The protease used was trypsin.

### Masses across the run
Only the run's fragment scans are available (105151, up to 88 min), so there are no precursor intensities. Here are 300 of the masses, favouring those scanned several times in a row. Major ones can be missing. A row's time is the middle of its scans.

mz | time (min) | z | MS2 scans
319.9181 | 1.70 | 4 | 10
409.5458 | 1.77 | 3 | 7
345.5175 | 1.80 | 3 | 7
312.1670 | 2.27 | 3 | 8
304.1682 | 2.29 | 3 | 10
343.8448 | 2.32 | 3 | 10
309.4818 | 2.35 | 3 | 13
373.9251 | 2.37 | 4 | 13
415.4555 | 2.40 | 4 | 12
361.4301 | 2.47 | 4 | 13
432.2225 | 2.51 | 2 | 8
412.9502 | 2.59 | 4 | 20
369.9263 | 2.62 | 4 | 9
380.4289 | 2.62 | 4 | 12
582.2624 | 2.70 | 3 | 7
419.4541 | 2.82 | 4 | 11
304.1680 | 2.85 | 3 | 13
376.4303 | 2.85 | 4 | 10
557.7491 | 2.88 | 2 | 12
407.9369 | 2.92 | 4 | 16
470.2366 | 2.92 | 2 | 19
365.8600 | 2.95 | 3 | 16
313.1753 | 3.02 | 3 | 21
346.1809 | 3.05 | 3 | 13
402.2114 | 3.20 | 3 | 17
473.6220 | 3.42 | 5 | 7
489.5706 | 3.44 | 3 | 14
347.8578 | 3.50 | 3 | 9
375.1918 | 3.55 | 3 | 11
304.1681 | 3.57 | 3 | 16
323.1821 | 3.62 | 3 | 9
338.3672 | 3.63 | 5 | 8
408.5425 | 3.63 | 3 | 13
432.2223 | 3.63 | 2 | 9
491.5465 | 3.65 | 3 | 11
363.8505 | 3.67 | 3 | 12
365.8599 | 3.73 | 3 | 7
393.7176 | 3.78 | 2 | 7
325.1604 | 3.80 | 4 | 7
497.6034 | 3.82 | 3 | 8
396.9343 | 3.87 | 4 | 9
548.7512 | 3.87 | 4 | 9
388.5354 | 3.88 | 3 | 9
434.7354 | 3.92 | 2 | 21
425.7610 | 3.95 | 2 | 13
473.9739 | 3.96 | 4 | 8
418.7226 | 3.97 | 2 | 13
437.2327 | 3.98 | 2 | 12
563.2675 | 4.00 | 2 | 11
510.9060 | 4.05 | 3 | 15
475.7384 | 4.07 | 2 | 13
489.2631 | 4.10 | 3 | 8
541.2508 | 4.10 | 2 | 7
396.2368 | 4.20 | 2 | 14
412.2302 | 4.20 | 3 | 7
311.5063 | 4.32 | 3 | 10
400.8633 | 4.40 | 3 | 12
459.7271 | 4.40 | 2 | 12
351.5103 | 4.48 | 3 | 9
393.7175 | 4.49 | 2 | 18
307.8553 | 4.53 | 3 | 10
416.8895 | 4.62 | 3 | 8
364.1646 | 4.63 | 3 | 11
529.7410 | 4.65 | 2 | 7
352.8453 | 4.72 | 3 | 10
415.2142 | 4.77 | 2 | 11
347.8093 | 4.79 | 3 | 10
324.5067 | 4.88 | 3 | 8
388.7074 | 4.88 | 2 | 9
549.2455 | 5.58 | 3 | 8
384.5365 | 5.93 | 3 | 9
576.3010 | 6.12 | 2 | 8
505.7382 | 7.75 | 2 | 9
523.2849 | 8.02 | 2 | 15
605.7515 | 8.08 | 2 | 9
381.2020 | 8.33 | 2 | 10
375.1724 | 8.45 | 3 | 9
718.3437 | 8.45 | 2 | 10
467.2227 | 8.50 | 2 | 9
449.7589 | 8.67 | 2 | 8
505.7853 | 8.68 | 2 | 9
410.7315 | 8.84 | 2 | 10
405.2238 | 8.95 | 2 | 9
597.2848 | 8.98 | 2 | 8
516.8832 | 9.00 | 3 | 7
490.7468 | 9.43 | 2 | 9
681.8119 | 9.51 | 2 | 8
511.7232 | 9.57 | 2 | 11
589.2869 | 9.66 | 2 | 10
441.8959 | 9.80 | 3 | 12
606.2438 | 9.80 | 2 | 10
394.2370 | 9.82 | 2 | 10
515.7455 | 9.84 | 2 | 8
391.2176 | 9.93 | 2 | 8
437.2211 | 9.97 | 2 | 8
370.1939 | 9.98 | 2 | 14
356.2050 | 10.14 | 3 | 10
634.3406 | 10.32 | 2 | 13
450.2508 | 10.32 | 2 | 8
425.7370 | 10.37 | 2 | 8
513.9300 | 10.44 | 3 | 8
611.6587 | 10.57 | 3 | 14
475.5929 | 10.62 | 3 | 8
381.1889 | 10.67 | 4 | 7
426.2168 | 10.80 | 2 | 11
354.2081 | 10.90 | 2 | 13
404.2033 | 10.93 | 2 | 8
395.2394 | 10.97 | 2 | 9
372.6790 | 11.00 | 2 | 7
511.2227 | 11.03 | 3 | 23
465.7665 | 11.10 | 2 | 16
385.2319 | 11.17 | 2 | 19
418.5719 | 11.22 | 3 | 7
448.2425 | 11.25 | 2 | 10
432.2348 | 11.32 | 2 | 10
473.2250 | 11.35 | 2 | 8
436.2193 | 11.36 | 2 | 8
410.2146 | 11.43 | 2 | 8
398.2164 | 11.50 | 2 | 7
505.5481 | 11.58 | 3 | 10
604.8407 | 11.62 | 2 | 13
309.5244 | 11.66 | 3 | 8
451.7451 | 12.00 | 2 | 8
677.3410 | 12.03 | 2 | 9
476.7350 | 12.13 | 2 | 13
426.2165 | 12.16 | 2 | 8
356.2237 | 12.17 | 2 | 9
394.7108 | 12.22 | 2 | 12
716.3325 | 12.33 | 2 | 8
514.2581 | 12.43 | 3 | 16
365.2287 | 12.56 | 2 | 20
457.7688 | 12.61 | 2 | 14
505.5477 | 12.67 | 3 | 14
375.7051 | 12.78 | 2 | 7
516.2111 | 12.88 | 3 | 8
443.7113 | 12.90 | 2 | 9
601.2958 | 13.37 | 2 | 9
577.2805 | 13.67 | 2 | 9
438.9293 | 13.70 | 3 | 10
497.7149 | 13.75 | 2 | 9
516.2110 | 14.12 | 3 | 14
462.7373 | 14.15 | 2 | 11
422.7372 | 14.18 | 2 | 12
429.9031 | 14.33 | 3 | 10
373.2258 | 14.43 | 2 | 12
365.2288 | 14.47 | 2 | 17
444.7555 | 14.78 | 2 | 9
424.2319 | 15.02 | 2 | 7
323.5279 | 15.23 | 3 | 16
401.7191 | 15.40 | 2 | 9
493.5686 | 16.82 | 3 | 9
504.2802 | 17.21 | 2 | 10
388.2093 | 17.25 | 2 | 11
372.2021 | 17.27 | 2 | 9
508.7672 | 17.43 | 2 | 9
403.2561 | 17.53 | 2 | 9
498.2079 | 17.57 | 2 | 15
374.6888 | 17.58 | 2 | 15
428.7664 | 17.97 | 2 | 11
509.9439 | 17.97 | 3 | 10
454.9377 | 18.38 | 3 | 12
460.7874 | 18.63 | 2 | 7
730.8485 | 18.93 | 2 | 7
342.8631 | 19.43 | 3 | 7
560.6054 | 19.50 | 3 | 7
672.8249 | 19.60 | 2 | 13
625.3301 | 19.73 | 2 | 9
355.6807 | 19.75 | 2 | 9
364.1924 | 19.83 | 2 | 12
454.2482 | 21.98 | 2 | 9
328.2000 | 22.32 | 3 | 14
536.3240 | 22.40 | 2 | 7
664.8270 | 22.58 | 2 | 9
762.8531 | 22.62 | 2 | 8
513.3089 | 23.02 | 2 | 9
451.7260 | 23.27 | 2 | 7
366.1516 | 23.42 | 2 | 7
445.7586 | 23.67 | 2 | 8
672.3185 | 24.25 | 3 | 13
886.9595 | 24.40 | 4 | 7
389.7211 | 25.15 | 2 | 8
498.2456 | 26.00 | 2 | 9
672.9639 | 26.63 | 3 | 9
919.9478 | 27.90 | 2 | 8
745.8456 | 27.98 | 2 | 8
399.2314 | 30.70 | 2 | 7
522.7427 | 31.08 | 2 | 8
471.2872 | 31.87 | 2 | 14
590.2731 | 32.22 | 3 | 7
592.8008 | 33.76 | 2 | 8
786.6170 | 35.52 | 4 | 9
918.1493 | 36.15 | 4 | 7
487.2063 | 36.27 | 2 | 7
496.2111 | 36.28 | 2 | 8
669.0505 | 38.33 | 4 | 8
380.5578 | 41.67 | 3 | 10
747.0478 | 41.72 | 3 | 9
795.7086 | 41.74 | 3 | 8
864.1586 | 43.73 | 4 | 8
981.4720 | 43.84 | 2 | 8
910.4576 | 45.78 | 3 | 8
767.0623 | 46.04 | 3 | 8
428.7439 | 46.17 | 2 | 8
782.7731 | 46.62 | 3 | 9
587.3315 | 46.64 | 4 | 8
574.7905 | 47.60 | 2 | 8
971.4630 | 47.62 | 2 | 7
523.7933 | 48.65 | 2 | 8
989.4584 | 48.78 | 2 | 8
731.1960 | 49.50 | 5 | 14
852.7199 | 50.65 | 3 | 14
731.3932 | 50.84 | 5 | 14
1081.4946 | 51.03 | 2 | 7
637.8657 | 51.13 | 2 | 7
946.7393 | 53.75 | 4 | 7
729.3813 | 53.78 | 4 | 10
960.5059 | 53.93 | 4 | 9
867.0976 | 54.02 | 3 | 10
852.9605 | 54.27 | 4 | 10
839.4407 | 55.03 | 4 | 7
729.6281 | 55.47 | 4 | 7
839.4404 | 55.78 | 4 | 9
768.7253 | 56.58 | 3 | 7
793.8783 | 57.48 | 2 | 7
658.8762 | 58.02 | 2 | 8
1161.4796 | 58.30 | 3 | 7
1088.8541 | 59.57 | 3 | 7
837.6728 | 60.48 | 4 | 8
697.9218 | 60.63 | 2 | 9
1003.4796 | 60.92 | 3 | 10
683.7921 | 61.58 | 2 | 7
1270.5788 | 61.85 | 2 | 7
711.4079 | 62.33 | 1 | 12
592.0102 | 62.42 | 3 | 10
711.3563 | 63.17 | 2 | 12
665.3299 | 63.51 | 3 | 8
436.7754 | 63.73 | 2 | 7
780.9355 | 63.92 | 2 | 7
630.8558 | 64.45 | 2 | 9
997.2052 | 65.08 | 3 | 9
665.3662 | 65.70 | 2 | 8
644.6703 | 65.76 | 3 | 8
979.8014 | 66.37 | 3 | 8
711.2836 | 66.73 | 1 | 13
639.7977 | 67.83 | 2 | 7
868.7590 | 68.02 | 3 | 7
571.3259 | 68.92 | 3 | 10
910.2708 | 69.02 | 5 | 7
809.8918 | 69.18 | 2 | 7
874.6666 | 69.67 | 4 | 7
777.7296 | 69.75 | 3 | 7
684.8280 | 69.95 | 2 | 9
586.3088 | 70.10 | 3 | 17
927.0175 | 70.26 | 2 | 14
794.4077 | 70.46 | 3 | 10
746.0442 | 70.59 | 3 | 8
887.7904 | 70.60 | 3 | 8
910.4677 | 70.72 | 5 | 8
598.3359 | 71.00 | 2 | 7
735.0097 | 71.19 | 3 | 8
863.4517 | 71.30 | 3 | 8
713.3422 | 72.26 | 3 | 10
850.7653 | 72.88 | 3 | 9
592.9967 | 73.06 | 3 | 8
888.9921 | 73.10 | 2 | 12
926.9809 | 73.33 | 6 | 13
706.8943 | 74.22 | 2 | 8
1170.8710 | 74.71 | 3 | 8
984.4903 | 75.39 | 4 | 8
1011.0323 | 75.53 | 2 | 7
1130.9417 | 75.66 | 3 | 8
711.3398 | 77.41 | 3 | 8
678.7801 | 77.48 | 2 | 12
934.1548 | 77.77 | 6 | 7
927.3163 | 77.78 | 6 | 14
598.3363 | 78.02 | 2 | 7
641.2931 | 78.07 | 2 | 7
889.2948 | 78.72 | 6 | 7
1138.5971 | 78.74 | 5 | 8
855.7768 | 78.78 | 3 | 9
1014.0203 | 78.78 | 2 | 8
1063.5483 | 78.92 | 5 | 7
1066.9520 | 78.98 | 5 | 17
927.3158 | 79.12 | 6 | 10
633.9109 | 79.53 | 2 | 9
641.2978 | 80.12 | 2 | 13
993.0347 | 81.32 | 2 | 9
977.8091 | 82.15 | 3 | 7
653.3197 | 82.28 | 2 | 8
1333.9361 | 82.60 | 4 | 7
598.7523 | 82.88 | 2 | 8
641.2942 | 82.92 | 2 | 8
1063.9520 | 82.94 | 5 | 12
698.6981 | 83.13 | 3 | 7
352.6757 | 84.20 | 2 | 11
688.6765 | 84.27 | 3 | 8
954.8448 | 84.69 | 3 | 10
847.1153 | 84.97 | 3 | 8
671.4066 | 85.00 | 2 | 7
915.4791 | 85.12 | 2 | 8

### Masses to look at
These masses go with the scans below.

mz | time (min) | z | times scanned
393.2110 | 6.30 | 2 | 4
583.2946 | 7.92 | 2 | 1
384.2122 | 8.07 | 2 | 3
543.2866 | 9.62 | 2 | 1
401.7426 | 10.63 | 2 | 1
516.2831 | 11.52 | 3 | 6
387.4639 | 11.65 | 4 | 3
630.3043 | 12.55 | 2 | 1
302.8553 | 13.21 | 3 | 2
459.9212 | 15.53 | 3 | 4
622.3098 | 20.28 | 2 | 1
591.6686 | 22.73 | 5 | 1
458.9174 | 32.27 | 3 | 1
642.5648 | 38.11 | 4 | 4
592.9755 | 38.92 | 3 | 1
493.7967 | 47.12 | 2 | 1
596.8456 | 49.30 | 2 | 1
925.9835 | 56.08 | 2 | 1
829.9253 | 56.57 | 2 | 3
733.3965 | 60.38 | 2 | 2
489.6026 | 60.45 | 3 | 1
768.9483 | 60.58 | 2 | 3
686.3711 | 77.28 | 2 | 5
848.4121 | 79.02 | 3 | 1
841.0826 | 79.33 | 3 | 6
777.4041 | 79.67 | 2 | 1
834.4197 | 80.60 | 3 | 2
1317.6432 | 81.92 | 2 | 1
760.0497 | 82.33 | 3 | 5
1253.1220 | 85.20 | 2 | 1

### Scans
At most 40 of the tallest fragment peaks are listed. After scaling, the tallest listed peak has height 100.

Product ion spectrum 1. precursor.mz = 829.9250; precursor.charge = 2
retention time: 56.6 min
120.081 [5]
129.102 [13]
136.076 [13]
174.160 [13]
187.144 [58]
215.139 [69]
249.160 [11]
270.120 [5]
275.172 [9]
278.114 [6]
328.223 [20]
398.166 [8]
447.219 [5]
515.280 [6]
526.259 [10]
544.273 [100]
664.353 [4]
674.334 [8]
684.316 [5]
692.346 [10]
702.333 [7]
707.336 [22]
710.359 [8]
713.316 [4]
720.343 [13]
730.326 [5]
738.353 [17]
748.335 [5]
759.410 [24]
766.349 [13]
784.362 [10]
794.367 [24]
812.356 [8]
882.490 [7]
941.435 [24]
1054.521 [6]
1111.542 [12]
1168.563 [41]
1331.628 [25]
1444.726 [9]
Candidate: TLLYGGLFSYPGDQK - 99%
Peak labels:
120.081: F immonium
129.102: y1-H2O
136.076: Y immonium
187.144: a2
215.139: b2
275.172: y2
278.114: int YGG
328.223: b3
398.166: int PGDQ
447.219: y4
526.259: y5-H2O
544.273: y5
707.336: y6
794.367: y7
941.435: y8
1054.521: y9
1111.542: y10
1168.563: y11
1331.628: y12

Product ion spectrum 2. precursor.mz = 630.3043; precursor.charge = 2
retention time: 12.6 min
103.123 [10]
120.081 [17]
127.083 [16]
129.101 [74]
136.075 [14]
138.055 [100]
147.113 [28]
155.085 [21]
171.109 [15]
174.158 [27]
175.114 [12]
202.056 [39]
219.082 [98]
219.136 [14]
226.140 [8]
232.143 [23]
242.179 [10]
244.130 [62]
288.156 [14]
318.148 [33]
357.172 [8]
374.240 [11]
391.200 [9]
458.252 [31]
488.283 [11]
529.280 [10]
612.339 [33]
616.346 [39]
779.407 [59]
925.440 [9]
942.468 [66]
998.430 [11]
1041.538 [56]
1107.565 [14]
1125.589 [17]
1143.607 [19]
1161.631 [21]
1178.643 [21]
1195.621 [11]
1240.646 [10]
Candidate: AM(ox)VYYGANNLK - 90%
Peak labels:
129.101: y1-H2O
136.075: Y immonium
147.113: y1
219.082: b2
318.148: b3
374.240: y3
488.283: y4
616.346: y6
779.407: y7
925.440: y8-NH3
942.468: y8
1041.538: y9

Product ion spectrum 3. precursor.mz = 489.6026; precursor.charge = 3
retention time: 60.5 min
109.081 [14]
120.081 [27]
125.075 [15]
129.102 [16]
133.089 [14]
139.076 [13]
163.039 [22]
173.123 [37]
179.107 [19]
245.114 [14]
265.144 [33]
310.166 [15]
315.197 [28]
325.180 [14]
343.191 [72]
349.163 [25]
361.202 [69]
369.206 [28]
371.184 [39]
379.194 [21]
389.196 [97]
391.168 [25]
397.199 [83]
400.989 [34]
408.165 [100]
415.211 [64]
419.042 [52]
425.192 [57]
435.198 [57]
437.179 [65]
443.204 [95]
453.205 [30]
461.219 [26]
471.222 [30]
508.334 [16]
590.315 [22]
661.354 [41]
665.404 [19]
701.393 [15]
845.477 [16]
Candidate: SLSSFVALASDLQK selected as M+1 - 60%; else another sequence or form - 40%
Peak labels:
120.081: F immonium
129.102: y1-H2O
590.315: y5
661.354: y6
845.477: y8

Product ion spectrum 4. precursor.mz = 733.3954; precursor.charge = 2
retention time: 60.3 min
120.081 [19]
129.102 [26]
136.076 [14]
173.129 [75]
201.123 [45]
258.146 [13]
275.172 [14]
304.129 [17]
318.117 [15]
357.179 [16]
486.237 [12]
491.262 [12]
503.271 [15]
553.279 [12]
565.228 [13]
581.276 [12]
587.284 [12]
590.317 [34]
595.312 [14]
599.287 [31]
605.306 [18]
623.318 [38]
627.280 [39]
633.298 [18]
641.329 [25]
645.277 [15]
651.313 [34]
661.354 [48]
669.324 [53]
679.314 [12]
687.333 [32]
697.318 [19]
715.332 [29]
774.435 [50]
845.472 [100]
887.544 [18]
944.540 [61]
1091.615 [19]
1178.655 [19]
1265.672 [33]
Candidate: SLSSFVALASDLQK - 99%
Peak labels:
120.081: F immonium
129.102: y1-H2O
173.129: a2
201.123: b2
258.146: y2-NH3
275.172: y2
357.179: b4-H2O
590.317: y5
661.354: y6
774.435: y7
845.472: y8
944.540: y9
1091.615: y10
1178.655: y11
1265.672: y12

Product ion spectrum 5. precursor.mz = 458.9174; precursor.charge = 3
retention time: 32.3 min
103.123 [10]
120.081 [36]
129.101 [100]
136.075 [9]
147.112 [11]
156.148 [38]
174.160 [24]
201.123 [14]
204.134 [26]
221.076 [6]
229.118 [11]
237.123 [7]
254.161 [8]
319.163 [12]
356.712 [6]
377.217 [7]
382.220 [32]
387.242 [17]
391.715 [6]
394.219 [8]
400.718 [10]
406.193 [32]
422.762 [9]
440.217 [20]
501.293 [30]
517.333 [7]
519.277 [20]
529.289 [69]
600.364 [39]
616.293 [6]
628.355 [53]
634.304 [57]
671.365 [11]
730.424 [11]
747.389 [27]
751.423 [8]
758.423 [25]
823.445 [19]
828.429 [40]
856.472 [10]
Candidate: RPQFVIDISDGK - 99%
Peak labels:
120.081: F immonium
129.101: y1-H2O
147.112: y1
201.123: int IS
204.134: y2
229.118: int ID
254.161: b2
319.163: y3
382.220: b3
406.193: y4
501.293: a4
519.277: y5
529.289: b4
600.364: a5
616.293: y6-H2O
628.355: b5
634.304: y6
747.389: y7
856.472: b7

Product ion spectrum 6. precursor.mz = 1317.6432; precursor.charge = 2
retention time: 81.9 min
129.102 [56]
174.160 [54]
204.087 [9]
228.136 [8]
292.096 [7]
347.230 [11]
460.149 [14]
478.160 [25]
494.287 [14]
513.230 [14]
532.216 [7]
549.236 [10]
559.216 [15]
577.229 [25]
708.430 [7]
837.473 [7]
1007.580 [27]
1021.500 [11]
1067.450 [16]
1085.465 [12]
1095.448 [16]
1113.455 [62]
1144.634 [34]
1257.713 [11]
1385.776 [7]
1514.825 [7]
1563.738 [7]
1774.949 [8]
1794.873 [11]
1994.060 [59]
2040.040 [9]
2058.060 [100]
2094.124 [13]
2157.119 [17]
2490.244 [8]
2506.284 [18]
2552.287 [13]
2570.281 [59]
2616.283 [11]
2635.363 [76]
Candidate: GSM(ox)ADVPADLM(ox)EQIHGLETLFTVK - 99%
Peak labels:
129.102: y1-H2O
292.096: b3
347.230: y3
460.149: b5-H2O
478.160: b5
513.230: b6-CH4SO
549.236: a6
559.216: b6-H2O
577.229: b6
708.430: y6
837.473: y7
1007.580: y9
1144.634: y10
1257.713: y11
1385.776: y12
1514.825: y13
1774.949: y15
1994.060: y18-CH4SO
2040.040: y18-H2O
2058.060: y18
2157.119: y19
2490.244: y22

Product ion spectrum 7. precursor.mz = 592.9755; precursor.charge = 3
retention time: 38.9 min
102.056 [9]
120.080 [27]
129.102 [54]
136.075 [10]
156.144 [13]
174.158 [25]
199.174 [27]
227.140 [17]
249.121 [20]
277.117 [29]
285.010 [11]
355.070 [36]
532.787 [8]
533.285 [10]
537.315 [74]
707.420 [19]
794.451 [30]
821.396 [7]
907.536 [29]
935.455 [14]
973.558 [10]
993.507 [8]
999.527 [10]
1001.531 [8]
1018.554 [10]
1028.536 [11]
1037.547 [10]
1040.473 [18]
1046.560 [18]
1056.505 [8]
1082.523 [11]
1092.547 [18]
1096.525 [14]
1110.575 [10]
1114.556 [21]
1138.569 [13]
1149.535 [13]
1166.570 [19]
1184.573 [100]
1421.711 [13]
Candidate: LIEPELFNGYNPDKK - 60%; else another sequence or form - 40%
Peak labels:
102.056: E immonium
120.080: F immonium
129.102: y1-H2O
136.075: Y immonium
935.455: y8
1082.523: y9
1421.711: y12

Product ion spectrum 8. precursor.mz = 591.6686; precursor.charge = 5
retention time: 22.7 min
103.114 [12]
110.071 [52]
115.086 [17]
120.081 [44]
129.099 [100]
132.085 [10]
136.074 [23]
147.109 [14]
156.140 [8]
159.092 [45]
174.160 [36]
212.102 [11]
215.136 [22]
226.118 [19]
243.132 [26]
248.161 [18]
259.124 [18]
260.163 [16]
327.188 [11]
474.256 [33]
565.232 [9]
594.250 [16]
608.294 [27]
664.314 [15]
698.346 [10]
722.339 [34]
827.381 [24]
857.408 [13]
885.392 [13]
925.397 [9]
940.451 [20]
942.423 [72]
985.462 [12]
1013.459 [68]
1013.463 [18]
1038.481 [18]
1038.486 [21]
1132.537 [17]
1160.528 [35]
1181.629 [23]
Candidate: HGYIHNYGAFPQTWEDPNESHPETK - 90%
Peak labels:
110.071: H immonium
120.081: F immonium
136.074: Y immonium
159.092: W immonium
212.102: int PN
226.118: int PQ
248.161: y2
474.256: y4
608.294: b5
698.346: y6
722.339: b6
925.397: b8-NH3
942.423: b8
985.462: a9
1013.459: b9
1038.486: y9
1132.537: a10
1160.528: b10

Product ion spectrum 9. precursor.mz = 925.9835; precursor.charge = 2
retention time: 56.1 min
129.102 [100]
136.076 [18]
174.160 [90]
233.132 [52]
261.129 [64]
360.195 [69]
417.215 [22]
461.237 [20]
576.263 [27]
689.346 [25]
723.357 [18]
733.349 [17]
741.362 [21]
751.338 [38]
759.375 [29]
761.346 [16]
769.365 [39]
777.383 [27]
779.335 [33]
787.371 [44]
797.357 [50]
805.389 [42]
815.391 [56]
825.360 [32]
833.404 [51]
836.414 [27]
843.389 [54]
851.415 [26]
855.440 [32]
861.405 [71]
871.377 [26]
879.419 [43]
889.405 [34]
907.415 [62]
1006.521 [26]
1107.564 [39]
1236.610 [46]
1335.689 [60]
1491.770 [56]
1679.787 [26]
Candidate: M(ox)LVGVVETGLFIDNAEK - 99%
Peak labels:
129.102: y1-H2O
233.132: a2
261.129: b2
360.195: b3
417.215: b4
461.237: y4
576.263: y5
689.346: y6
836.414: y7
1006.521: y9
1107.564: y10
1236.610: y11
1335.689: y12
1491.770: y14

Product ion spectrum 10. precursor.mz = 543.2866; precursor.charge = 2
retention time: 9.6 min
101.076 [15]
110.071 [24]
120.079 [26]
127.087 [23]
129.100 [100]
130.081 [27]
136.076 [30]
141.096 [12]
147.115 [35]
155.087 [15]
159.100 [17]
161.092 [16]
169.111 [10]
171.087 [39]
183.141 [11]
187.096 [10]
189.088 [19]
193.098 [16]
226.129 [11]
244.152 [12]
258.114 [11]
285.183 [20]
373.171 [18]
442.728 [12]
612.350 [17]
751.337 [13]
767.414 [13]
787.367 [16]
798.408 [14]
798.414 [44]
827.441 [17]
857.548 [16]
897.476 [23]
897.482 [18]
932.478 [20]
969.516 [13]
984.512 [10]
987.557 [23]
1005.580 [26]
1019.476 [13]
Candidate: TSVGEHAGTVK - 90%
Peak labels:
110.071: H immonium
147.115: y1
161.092: a2
189.088: b2
612.350: y6
798.408: y8
897.482: y9
984.512: y10

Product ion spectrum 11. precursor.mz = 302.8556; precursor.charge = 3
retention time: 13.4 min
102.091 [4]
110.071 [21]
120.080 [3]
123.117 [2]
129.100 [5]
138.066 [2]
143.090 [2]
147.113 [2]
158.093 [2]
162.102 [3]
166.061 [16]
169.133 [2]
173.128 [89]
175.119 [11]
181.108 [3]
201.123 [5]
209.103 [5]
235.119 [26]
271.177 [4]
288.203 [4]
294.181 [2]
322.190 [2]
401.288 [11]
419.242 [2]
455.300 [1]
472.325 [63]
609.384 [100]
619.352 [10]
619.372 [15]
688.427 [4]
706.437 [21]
Candidate: SLPHAILR - 99%
Peak labels:
110.071: H immonium
158.093: y1-NH3
173.128: a2
175.119: y1
181.108: int HA-CO
201.123: b2
209.103: int HA
235.119: int PH
271.177: y2-NH3
288.203: y2
322.190: int HAI
401.288: y3
419.242: int LPHA
455.300: y4-NH3
472.325: y4
609.384: y5
619.352: b6
706.437: y6

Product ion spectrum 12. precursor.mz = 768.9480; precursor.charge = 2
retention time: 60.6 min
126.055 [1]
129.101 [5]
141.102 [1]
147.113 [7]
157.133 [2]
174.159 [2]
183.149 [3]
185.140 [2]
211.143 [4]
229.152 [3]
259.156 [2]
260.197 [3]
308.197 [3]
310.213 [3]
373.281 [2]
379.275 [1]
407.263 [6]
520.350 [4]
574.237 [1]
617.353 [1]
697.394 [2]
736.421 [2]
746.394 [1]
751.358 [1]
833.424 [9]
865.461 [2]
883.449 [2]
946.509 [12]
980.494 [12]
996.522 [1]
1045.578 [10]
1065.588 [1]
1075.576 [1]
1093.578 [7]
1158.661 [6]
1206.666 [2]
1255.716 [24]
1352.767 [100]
Candidate: LAPPLVISEEDLLK - 99%
Peak labels:
129.101: y1-H2O
147.113: y1
157.133: a2
183.149: int PL-CO
211.143: int PL
260.197: y2
308.197: int PPL
310.213: int PLV
373.281: y3
407.263: int PPLV
520.350: int PPLVI
617.353: y5
746.394: y6
833.424: y7
946.509: y8
1045.578: y9
1158.661: y10
1255.716: y11
1352.767: y12

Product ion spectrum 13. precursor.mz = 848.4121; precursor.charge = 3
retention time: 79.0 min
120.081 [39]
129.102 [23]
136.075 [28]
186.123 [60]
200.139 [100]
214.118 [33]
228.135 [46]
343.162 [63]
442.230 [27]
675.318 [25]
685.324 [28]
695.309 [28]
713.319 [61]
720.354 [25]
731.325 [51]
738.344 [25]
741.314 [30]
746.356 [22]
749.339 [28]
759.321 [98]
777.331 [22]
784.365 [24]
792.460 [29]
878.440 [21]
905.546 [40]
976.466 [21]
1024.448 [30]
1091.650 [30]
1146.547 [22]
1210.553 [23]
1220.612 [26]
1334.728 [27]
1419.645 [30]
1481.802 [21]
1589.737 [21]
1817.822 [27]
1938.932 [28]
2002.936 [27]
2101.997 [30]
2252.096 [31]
Candidate: NIDVVAINDPFISVDYAAYM(ox)FK and a sodium ion in place of a proton (+21.982 Da), position not fixed by the fragments - 40%; else another sequence or form - 60%
Peak labels:
120.081: F immonium
129.102: y1-H2O
136.075: Y immonium
200.139: a2
228.135: b2
343.162: b3
442.230: b4
675.318: y5
746.356: y6
976.466: b9
1024.448: y8
1146.547: y10-CH4SO
1210.553: y10
1938.932: y17-CH4SO
2002.936: y17
2101.997: y18
2252.096: y20-CH4SO

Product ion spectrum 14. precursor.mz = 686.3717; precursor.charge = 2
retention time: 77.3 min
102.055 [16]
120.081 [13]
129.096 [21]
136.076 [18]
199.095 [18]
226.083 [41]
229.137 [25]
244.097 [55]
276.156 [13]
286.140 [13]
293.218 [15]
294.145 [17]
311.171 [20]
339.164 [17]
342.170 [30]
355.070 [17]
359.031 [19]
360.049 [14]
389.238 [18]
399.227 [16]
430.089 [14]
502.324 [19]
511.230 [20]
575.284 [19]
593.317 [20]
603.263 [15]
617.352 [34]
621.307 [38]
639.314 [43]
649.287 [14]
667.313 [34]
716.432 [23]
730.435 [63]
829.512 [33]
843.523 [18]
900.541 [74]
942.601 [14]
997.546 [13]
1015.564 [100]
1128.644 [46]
Candidate: ENLDGLLDLLEK - 99%
Peak labels:
102.055: a1
226.083: b2-H2O
244.097: b2
276.156: y2
286.140: int LDG
339.164: b3-H2O
389.238: y3
399.227: int LDGL
502.324: y4
617.352: y5
730.435: y6
843.523: y7
900.541: y8
997.546: y9-H2O
1015.564: y9
1128.644: y10

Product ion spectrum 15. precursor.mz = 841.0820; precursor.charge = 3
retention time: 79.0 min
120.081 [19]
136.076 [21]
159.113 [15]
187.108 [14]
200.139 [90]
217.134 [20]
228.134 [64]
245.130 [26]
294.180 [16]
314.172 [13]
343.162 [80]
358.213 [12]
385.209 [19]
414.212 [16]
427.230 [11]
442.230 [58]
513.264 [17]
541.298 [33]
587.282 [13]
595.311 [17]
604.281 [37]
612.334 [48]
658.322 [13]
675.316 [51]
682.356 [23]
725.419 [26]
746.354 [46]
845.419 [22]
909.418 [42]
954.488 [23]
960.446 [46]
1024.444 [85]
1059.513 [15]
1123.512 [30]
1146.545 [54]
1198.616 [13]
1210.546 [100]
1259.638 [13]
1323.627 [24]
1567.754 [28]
Candidate: NIDVVAINDPFISVDYAAYM(ox)FK - 99%
Peak labels:
120.081: F immonium
136.076: Y immonium
159.113: int SV-CO
187.108: int SV
200.139: a2
217.134: int PF-CO
228.134: b2
245.130: int PF
294.180: y2
314.172: int DVV
343.162: b3
358.213: int PFI
385.209: int DVVA
442.230: b4
541.298: b5
595.311: b6-NH3
604.281: y4
612.334: b6
675.316: y5
682.356: y6-CH4SO
725.419: b7
746.354: y6
845.419: y7-CH4SO
909.418: y7
954.488: b9
960.446: y8-CH4SO
1024.444: y8
1059.513: y9-CH4SO
1123.512: y9
1146.545: y10-CH4SO
1198.616: b11
1210.546: y10
1259.638: y11-CH4SO
1323.627: y11
1567.754: y13

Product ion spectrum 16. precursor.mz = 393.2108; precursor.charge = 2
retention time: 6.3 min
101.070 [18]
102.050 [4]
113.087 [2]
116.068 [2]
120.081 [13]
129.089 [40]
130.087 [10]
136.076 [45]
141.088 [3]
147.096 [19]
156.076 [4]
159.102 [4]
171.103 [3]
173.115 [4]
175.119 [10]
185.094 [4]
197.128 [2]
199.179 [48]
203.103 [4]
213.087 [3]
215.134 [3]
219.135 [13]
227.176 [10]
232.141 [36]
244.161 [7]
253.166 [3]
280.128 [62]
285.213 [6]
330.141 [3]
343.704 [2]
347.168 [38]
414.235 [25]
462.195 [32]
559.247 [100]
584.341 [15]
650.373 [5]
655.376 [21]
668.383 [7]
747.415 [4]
Candidate: ILPDDGR - 99%
Peak labels:
175.119: y1
199.179: a2
213.087: int PD
227.176: b2
232.141: y2
280.128: y5²⁺
330.141: y3-NH3
347.168: y3
462.195: y4
559.247: y5

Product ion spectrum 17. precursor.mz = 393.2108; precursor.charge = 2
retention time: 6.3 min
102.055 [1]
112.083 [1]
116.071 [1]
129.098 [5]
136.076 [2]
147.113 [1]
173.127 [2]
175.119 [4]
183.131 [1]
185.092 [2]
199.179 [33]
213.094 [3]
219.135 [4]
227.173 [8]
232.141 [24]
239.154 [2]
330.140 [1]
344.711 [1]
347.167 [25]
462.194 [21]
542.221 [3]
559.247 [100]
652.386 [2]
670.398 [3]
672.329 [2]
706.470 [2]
The same precursor as scan 16 and at about the same time. Shared peaks include scan 16's b2, y1, y2, y3, y4 and y5.
Candidate: ILPDDGR - 99%
Peak labels:
175.119: y1
199.179: a2
227.173: b2
232.141: y2
330.140: y3-NH3
347.167: y3
462.194: y4
542.221: y5-NH3
559.247: y5
672.329: y6

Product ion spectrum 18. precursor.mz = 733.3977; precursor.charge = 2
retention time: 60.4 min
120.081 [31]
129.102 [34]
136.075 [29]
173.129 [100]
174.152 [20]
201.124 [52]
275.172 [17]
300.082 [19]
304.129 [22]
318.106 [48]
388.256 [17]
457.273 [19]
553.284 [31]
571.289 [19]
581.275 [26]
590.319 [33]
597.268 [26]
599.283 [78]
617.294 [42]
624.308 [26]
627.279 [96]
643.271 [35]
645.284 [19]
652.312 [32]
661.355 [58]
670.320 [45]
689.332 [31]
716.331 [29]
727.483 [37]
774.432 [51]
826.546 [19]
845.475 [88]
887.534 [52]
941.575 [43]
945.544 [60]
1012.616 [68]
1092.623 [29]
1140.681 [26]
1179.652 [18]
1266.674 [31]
The same precursor as scan 4 and at about the same time. Recurring here: scan 4's b2, y2, y5, y6, y7 and y8.
Candidate: SLSSFVALASDLQK - 99%
Peak labels:
120.081: F immonium
129.102: y1-H2O
173.129: a2
201.124: b2
275.172: y2
388.256: y3
590.319: y5
661.355: y6
774.432: y7
845.475: y8

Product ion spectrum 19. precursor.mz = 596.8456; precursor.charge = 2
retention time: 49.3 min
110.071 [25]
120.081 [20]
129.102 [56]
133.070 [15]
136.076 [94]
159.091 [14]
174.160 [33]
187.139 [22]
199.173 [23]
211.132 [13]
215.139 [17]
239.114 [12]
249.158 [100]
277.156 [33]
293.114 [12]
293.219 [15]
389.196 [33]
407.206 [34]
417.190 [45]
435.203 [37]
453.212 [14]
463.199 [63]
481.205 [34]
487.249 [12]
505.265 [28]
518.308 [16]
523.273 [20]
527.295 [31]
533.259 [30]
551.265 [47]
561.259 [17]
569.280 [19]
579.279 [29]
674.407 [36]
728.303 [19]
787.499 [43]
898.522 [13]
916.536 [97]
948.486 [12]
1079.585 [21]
Candidate: LYELAETLIK - 90%
Peak labels:
129.102: y1-H2O
136.076: Y immonium
249.158: a2
277.156: b2
674.407: y6
787.499: y7
898.522: y8-H2O
916.536: y8
1079.585: y9

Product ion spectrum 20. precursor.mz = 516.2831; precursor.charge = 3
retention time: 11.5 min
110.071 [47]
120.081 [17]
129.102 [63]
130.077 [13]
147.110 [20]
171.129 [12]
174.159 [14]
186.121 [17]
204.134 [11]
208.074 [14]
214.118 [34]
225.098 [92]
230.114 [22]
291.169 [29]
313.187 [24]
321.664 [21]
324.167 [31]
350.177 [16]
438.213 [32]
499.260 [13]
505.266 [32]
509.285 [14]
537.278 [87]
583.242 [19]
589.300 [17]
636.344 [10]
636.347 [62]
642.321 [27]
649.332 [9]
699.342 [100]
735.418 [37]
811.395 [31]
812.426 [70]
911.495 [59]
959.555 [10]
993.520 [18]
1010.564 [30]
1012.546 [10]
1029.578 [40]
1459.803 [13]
Candidate: SHVNVVVIGHVDSGK - 99%
Peak labels:
110.071: H immonium
129.102: y1-H2O
204.134: y2
214.118: int VN
225.098: b2
291.169: y3
313.187: int VNV
321.664: y6²⁺
324.167: b3
350.177: y7²⁺
438.213: b4
505.266: y5
509.285: a5
537.278: b5
636.347: b6
642.321: y6
699.342: y7
735.418: b7
812.426: y8
911.495: y9
1010.564: y10
1459.803: y14

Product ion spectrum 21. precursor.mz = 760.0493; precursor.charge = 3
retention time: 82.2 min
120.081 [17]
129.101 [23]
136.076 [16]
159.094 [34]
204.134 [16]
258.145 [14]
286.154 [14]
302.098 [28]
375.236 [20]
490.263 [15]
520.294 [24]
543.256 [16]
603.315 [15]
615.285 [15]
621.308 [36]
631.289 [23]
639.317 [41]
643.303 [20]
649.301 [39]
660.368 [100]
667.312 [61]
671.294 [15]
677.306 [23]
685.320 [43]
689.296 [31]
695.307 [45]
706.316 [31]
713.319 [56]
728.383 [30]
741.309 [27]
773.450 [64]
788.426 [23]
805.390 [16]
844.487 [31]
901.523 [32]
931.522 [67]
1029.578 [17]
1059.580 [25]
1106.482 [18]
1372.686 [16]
Candidate: VWEQYVADDLQSALGLDSLR - 99%
Peak labels:
136.076: Y immonium
159.094: W immonium
286.154: b2
302.098: int ADD
375.236: y3
490.263: y4
543.256: b4
660.368: y6
689.296: b5-NH3
706.316: b5
728.383: y14-H2O²⁺
773.450: y7
805.390: b6
844.487: y8
931.522: y9
1059.580: y10
1106.482: b9

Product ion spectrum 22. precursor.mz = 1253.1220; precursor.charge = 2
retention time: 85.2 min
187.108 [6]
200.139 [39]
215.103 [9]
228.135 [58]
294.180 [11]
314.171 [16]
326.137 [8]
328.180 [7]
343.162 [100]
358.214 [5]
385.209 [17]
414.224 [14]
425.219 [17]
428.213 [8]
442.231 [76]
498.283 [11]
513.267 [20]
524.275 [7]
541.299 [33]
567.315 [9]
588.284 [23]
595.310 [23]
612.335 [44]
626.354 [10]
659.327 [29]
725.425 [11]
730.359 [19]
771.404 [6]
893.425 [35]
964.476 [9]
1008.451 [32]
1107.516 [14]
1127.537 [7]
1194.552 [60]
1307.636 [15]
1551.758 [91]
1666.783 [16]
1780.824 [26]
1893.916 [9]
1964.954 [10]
Relative to scan 15, this peptide measures about 15.99 Da lighter. The peaks in common include scan 15's b2, b3, b4, b5, b6, b7 and y2. Moved by the same mass: that scan's y4 to 588.284, y5 to 659.327, y6 to 730.359, y7 to 893.425, y8 to 1008.451.
Candidate: NIDVVAINDPFISVDYAAYMFK - 99%
Peak labels:
187.108: int SV
200.139: a2
215.103: int DV
228.135: b2
294.180: y2
314.171: int DVV
326.137: b3-NH3
343.162: b3
358.214: int PFI
385.209: int DVVA
425.219: y3
442.231: b4
524.275: b5-NH3
541.299: b5
588.284: y4
595.310: b6-NH3
612.335: b6
659.327: y5
725.425: b7
730.359: y6
893.425: y7
1008.451: y8
1107.516: y9
1194.552: y10
1307.636: y11
1551.758: y13
1666.783: y14
1780.824: y15
1893.916: y16
1964.954: y17

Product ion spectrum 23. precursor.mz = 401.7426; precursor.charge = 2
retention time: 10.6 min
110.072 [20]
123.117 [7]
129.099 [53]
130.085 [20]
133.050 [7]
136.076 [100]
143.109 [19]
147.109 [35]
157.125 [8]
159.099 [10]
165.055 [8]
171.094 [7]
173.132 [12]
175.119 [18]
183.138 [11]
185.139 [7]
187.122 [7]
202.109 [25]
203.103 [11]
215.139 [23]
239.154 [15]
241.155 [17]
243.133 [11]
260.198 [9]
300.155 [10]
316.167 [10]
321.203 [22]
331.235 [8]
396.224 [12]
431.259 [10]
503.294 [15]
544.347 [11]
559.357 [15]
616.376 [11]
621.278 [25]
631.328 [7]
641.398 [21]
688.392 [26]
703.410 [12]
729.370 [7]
Candidate: VSLAAVSR - 90%
Peak labels:
175.119: y1
503.294: y5
616.376: y6
703.410: y7

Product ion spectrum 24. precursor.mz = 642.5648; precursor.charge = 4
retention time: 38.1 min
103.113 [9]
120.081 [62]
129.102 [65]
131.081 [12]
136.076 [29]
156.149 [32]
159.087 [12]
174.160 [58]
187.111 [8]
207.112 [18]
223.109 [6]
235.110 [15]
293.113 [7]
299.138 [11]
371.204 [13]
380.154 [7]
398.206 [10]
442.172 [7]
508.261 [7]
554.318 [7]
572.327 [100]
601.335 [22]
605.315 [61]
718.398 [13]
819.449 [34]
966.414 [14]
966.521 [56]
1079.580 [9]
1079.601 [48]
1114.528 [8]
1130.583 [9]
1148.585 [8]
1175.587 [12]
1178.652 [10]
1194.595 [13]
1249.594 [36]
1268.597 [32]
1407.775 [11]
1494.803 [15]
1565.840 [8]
Candidate: FSYETEGTSASGATVIFTLPHHSK - 99%
Peak labels:
120.081: F immonium
129.102: y1-H2O
136.076: Y immonium
207.112: a2
235.110: b2
293.113: int YE
371.204: y3
508.261: y4
605.315: y5
718.398: y6
819.449: y7
966.521: y8
1079.601: y9
1178.652: y10
1407.775: y13
1494.803: y14
1565.840: y15

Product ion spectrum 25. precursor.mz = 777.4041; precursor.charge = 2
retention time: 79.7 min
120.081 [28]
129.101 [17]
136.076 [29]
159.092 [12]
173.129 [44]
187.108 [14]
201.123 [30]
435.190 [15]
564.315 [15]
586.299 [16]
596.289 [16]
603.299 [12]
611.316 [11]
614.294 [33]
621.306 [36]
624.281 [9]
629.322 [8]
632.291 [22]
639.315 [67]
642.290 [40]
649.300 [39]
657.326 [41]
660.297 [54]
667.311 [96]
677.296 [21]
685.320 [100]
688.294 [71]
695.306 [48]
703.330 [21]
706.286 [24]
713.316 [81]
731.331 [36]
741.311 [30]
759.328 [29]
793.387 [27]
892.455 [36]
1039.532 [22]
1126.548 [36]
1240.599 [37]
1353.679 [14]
Candidate: SILNSFVNDIFER - 99%
Peak labels:
120.081: F immonium
173.129: a2
201.123: b2
564.315: y4
793.387: y6
892.455: y7
1039.532: y8
1126.548: y9
1240.599: y10
1353.679: y11

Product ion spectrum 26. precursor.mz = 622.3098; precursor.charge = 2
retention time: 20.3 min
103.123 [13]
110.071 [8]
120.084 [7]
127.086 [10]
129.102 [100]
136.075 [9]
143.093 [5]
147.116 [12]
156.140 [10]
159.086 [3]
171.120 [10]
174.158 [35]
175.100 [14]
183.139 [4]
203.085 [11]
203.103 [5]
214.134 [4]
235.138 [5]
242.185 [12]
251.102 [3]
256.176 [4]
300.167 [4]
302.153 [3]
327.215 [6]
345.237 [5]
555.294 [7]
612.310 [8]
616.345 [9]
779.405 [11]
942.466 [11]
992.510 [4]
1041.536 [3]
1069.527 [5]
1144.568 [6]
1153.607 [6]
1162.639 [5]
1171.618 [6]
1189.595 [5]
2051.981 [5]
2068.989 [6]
Compared with scan 2, the neutral mass is about 15.99 Da lighter. The peaks in common include scan 2's y6, y7, y8 and y9. Moved by the same mass: that scan's b3 to 302.153.
Candidate: AMVYYGANNLK - 99%
Peak labels:
129.102: y1-H2O
136.075: Y immonium
203.085: b2
242.185: y2-H2O
302.153: b3
616.345: y6
779.405: y7
942.466: y8
1041.536: y9

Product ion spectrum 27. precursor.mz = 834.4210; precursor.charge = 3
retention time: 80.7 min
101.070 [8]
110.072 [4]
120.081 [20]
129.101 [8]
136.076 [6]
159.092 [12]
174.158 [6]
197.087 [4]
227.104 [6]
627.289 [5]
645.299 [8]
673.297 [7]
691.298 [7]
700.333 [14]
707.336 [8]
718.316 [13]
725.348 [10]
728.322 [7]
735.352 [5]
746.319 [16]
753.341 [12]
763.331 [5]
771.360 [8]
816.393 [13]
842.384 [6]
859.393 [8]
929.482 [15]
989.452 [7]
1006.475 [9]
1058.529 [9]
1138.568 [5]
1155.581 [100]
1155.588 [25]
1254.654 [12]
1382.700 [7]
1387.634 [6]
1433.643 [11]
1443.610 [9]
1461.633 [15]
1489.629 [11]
Candidate: WTNELTNFLQVPELDEFHLR - 90%
Peak labels:
101.070: Q immonium
110.072: H immonium
120.081: F immonium
159.092: W immonium
227.104: int PE
627.289: b5-NH3
728.322: b6-NH3
816.393: y6
842.384: b7-NH3
859.393: b7
929.482: y7
989.452: b8-NH3
1006.475: b8
1058.529: y8
1138.568: y9-NH3
1155.581: y9
1254.654: y10
1382.700: y11

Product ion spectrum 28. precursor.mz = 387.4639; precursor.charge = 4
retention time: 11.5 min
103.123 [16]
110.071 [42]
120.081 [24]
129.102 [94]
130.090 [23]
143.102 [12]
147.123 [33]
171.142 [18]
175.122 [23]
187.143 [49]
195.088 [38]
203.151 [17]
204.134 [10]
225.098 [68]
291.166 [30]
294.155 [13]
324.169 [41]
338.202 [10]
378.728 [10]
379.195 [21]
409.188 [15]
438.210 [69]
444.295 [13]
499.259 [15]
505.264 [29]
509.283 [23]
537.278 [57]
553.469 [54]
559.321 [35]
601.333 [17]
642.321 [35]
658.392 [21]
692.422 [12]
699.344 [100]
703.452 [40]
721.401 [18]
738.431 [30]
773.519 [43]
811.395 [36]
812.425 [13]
The same neutral mass as scan 20, at another charge and at about the same time. Recurring here: scan 20's b4, b5, y2, y3, y5, y6, y7 and y8.
Candidate: SHVNVVVIGHVDSGK - 99%
Peak labels:
110.071: H immonium
129.102: y1-H2O
195.088: y4-NH3²⁺
204.134: y2
225.098: b2
291.166: y3
294.155: int GHV
324.169: b3
438.210: b4
505.264: y5
509.283: a5
537.278: b5
642.321: y6
699.344: y7
721.401: y14-H2O²⁺
812.425: y8

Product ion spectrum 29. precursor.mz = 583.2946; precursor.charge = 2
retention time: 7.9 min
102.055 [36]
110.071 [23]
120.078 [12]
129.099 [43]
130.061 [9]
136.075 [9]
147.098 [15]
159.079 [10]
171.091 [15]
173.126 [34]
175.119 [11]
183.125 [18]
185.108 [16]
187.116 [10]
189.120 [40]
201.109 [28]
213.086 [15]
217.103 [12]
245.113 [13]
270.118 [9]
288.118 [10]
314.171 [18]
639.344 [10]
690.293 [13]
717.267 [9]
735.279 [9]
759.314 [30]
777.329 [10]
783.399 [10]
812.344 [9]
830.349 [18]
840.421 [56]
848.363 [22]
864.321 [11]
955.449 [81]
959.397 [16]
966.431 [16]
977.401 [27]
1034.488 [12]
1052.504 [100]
Candidate: IPDGGSTTVYR - 99%
Peak labels:
136.075: Y immonium
175.119: y1
639.344: y5
783.399: y7
840.421: y8
955.449: y9
1034.488: y10-H2O
1052.504: y10

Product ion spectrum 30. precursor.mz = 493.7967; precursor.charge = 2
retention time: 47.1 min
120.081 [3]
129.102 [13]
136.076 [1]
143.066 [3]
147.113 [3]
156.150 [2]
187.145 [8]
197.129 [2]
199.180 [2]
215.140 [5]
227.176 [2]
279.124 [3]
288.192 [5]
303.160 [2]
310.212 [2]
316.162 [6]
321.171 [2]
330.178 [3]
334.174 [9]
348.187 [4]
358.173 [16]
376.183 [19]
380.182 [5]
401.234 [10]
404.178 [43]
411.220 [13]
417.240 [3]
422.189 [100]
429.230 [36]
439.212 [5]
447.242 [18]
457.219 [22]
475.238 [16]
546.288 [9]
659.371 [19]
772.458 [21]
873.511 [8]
Candidate: LTILELER - 85%; else another sequence or form - 15%
Peak labels:
187.145: a2
197.129: b2-H2O
215.140: b2
310.212: b3-H2O
417.240: y3
546.288: y4
659.371: y5
772.458: y6
873.511: y7

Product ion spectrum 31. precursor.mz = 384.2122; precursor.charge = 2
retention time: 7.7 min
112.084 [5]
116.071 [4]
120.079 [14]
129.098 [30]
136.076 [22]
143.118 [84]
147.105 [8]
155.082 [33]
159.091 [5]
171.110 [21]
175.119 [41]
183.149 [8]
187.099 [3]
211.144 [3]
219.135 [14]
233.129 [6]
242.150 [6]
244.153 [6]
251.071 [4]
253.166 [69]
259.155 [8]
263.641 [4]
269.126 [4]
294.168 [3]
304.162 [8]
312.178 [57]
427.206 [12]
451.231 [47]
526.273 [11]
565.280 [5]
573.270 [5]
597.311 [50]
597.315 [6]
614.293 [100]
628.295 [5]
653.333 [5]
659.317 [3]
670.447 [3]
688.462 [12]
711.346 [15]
Candidate: GIAVDHR - 98%
Peak labels:
143.118: a2
171.110: b2
175.119: y1
242.150: b3
263.641: y4²⁺
294.168: y2-H2O
312.178: y2
427.206: y3
526.273: y4
597.311: y5

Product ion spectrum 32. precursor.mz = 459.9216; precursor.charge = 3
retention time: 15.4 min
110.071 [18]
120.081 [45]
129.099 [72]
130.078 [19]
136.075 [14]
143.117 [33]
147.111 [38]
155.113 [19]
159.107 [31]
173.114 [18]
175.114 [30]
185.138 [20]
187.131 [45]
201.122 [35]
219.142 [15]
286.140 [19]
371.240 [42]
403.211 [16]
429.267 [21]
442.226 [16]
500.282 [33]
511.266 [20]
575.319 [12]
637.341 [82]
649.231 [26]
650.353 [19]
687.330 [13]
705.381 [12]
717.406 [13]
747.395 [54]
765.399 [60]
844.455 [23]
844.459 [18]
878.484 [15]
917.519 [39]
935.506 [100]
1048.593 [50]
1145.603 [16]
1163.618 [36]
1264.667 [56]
Candidate: ITDLGLQHEPVR - 99%
Peak labels:
110.071: H immonium
286.140: int DLG
371.240: y3
500.282: y4
637.341: y5
747.395: y6-H2O
765.399: y6
935.506: y8
1048.593: y9
1145.603: y10-H2O
1163.618: y10
1264.667: y11

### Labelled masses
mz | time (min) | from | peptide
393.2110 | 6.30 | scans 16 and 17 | ILPDDGR
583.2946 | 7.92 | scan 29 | IPDGGSTTVYR
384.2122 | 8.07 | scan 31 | GIAVDHR
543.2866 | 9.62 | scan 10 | TSVGEHAGTVK
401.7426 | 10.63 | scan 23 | VSLAAVSR
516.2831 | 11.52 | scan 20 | SHVNVVVIGHVDSGK
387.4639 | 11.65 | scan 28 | SHVNVVVIGHVDSGK
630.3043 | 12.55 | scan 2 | AM(ox)VYYGANNLK
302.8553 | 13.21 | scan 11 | SLPHAILR
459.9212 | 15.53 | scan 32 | ITDLGLQHEPVR
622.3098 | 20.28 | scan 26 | AMVYYGANNLK
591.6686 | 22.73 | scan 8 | HGYIHNYGAFPQTWEDPNESHPETK
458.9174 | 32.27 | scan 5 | RPQFVIDISDGK
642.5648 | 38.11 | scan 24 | FSYETEGTSASGATVIFTLPHHSK
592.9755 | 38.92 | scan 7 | LIEPELFNGYNPDKK (uncertain)
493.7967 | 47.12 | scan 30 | LTILELER
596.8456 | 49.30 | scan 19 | LYELAETLIK
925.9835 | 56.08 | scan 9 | M(ox)LVGVVETGLFIDNAEK
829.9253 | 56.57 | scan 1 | TLLYGGLFSYPGDQK
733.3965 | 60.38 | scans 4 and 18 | SLSSFVALASDLQK
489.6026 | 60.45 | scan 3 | SLSSFVALASDLQK selected as M+1 (uncertain)
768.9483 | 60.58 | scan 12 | LAPPLVISEEDLLK
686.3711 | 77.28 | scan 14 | ENLDGLLDLLEK
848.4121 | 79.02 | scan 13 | NIDVVAINDPFISVDYAAYM(ox)FK, carrying a sodium ion in place of a proton (+21.982 Da) at an undetermined site (only a guess)
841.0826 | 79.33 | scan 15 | NIDVVAINDPFISVDYAAYM(ox)FK
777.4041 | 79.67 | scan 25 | SILNSFVNDIFER
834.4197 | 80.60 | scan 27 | WTNELTNFLQVPELDEFHLR
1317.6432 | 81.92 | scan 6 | GSM(ox)ADVPADLM(ox)EQIHGLETLFTVK
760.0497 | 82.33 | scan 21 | VWEQYVADDLQSALGLDSLR
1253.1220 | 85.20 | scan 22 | NIDVVAINDPFISVDYAAYMFK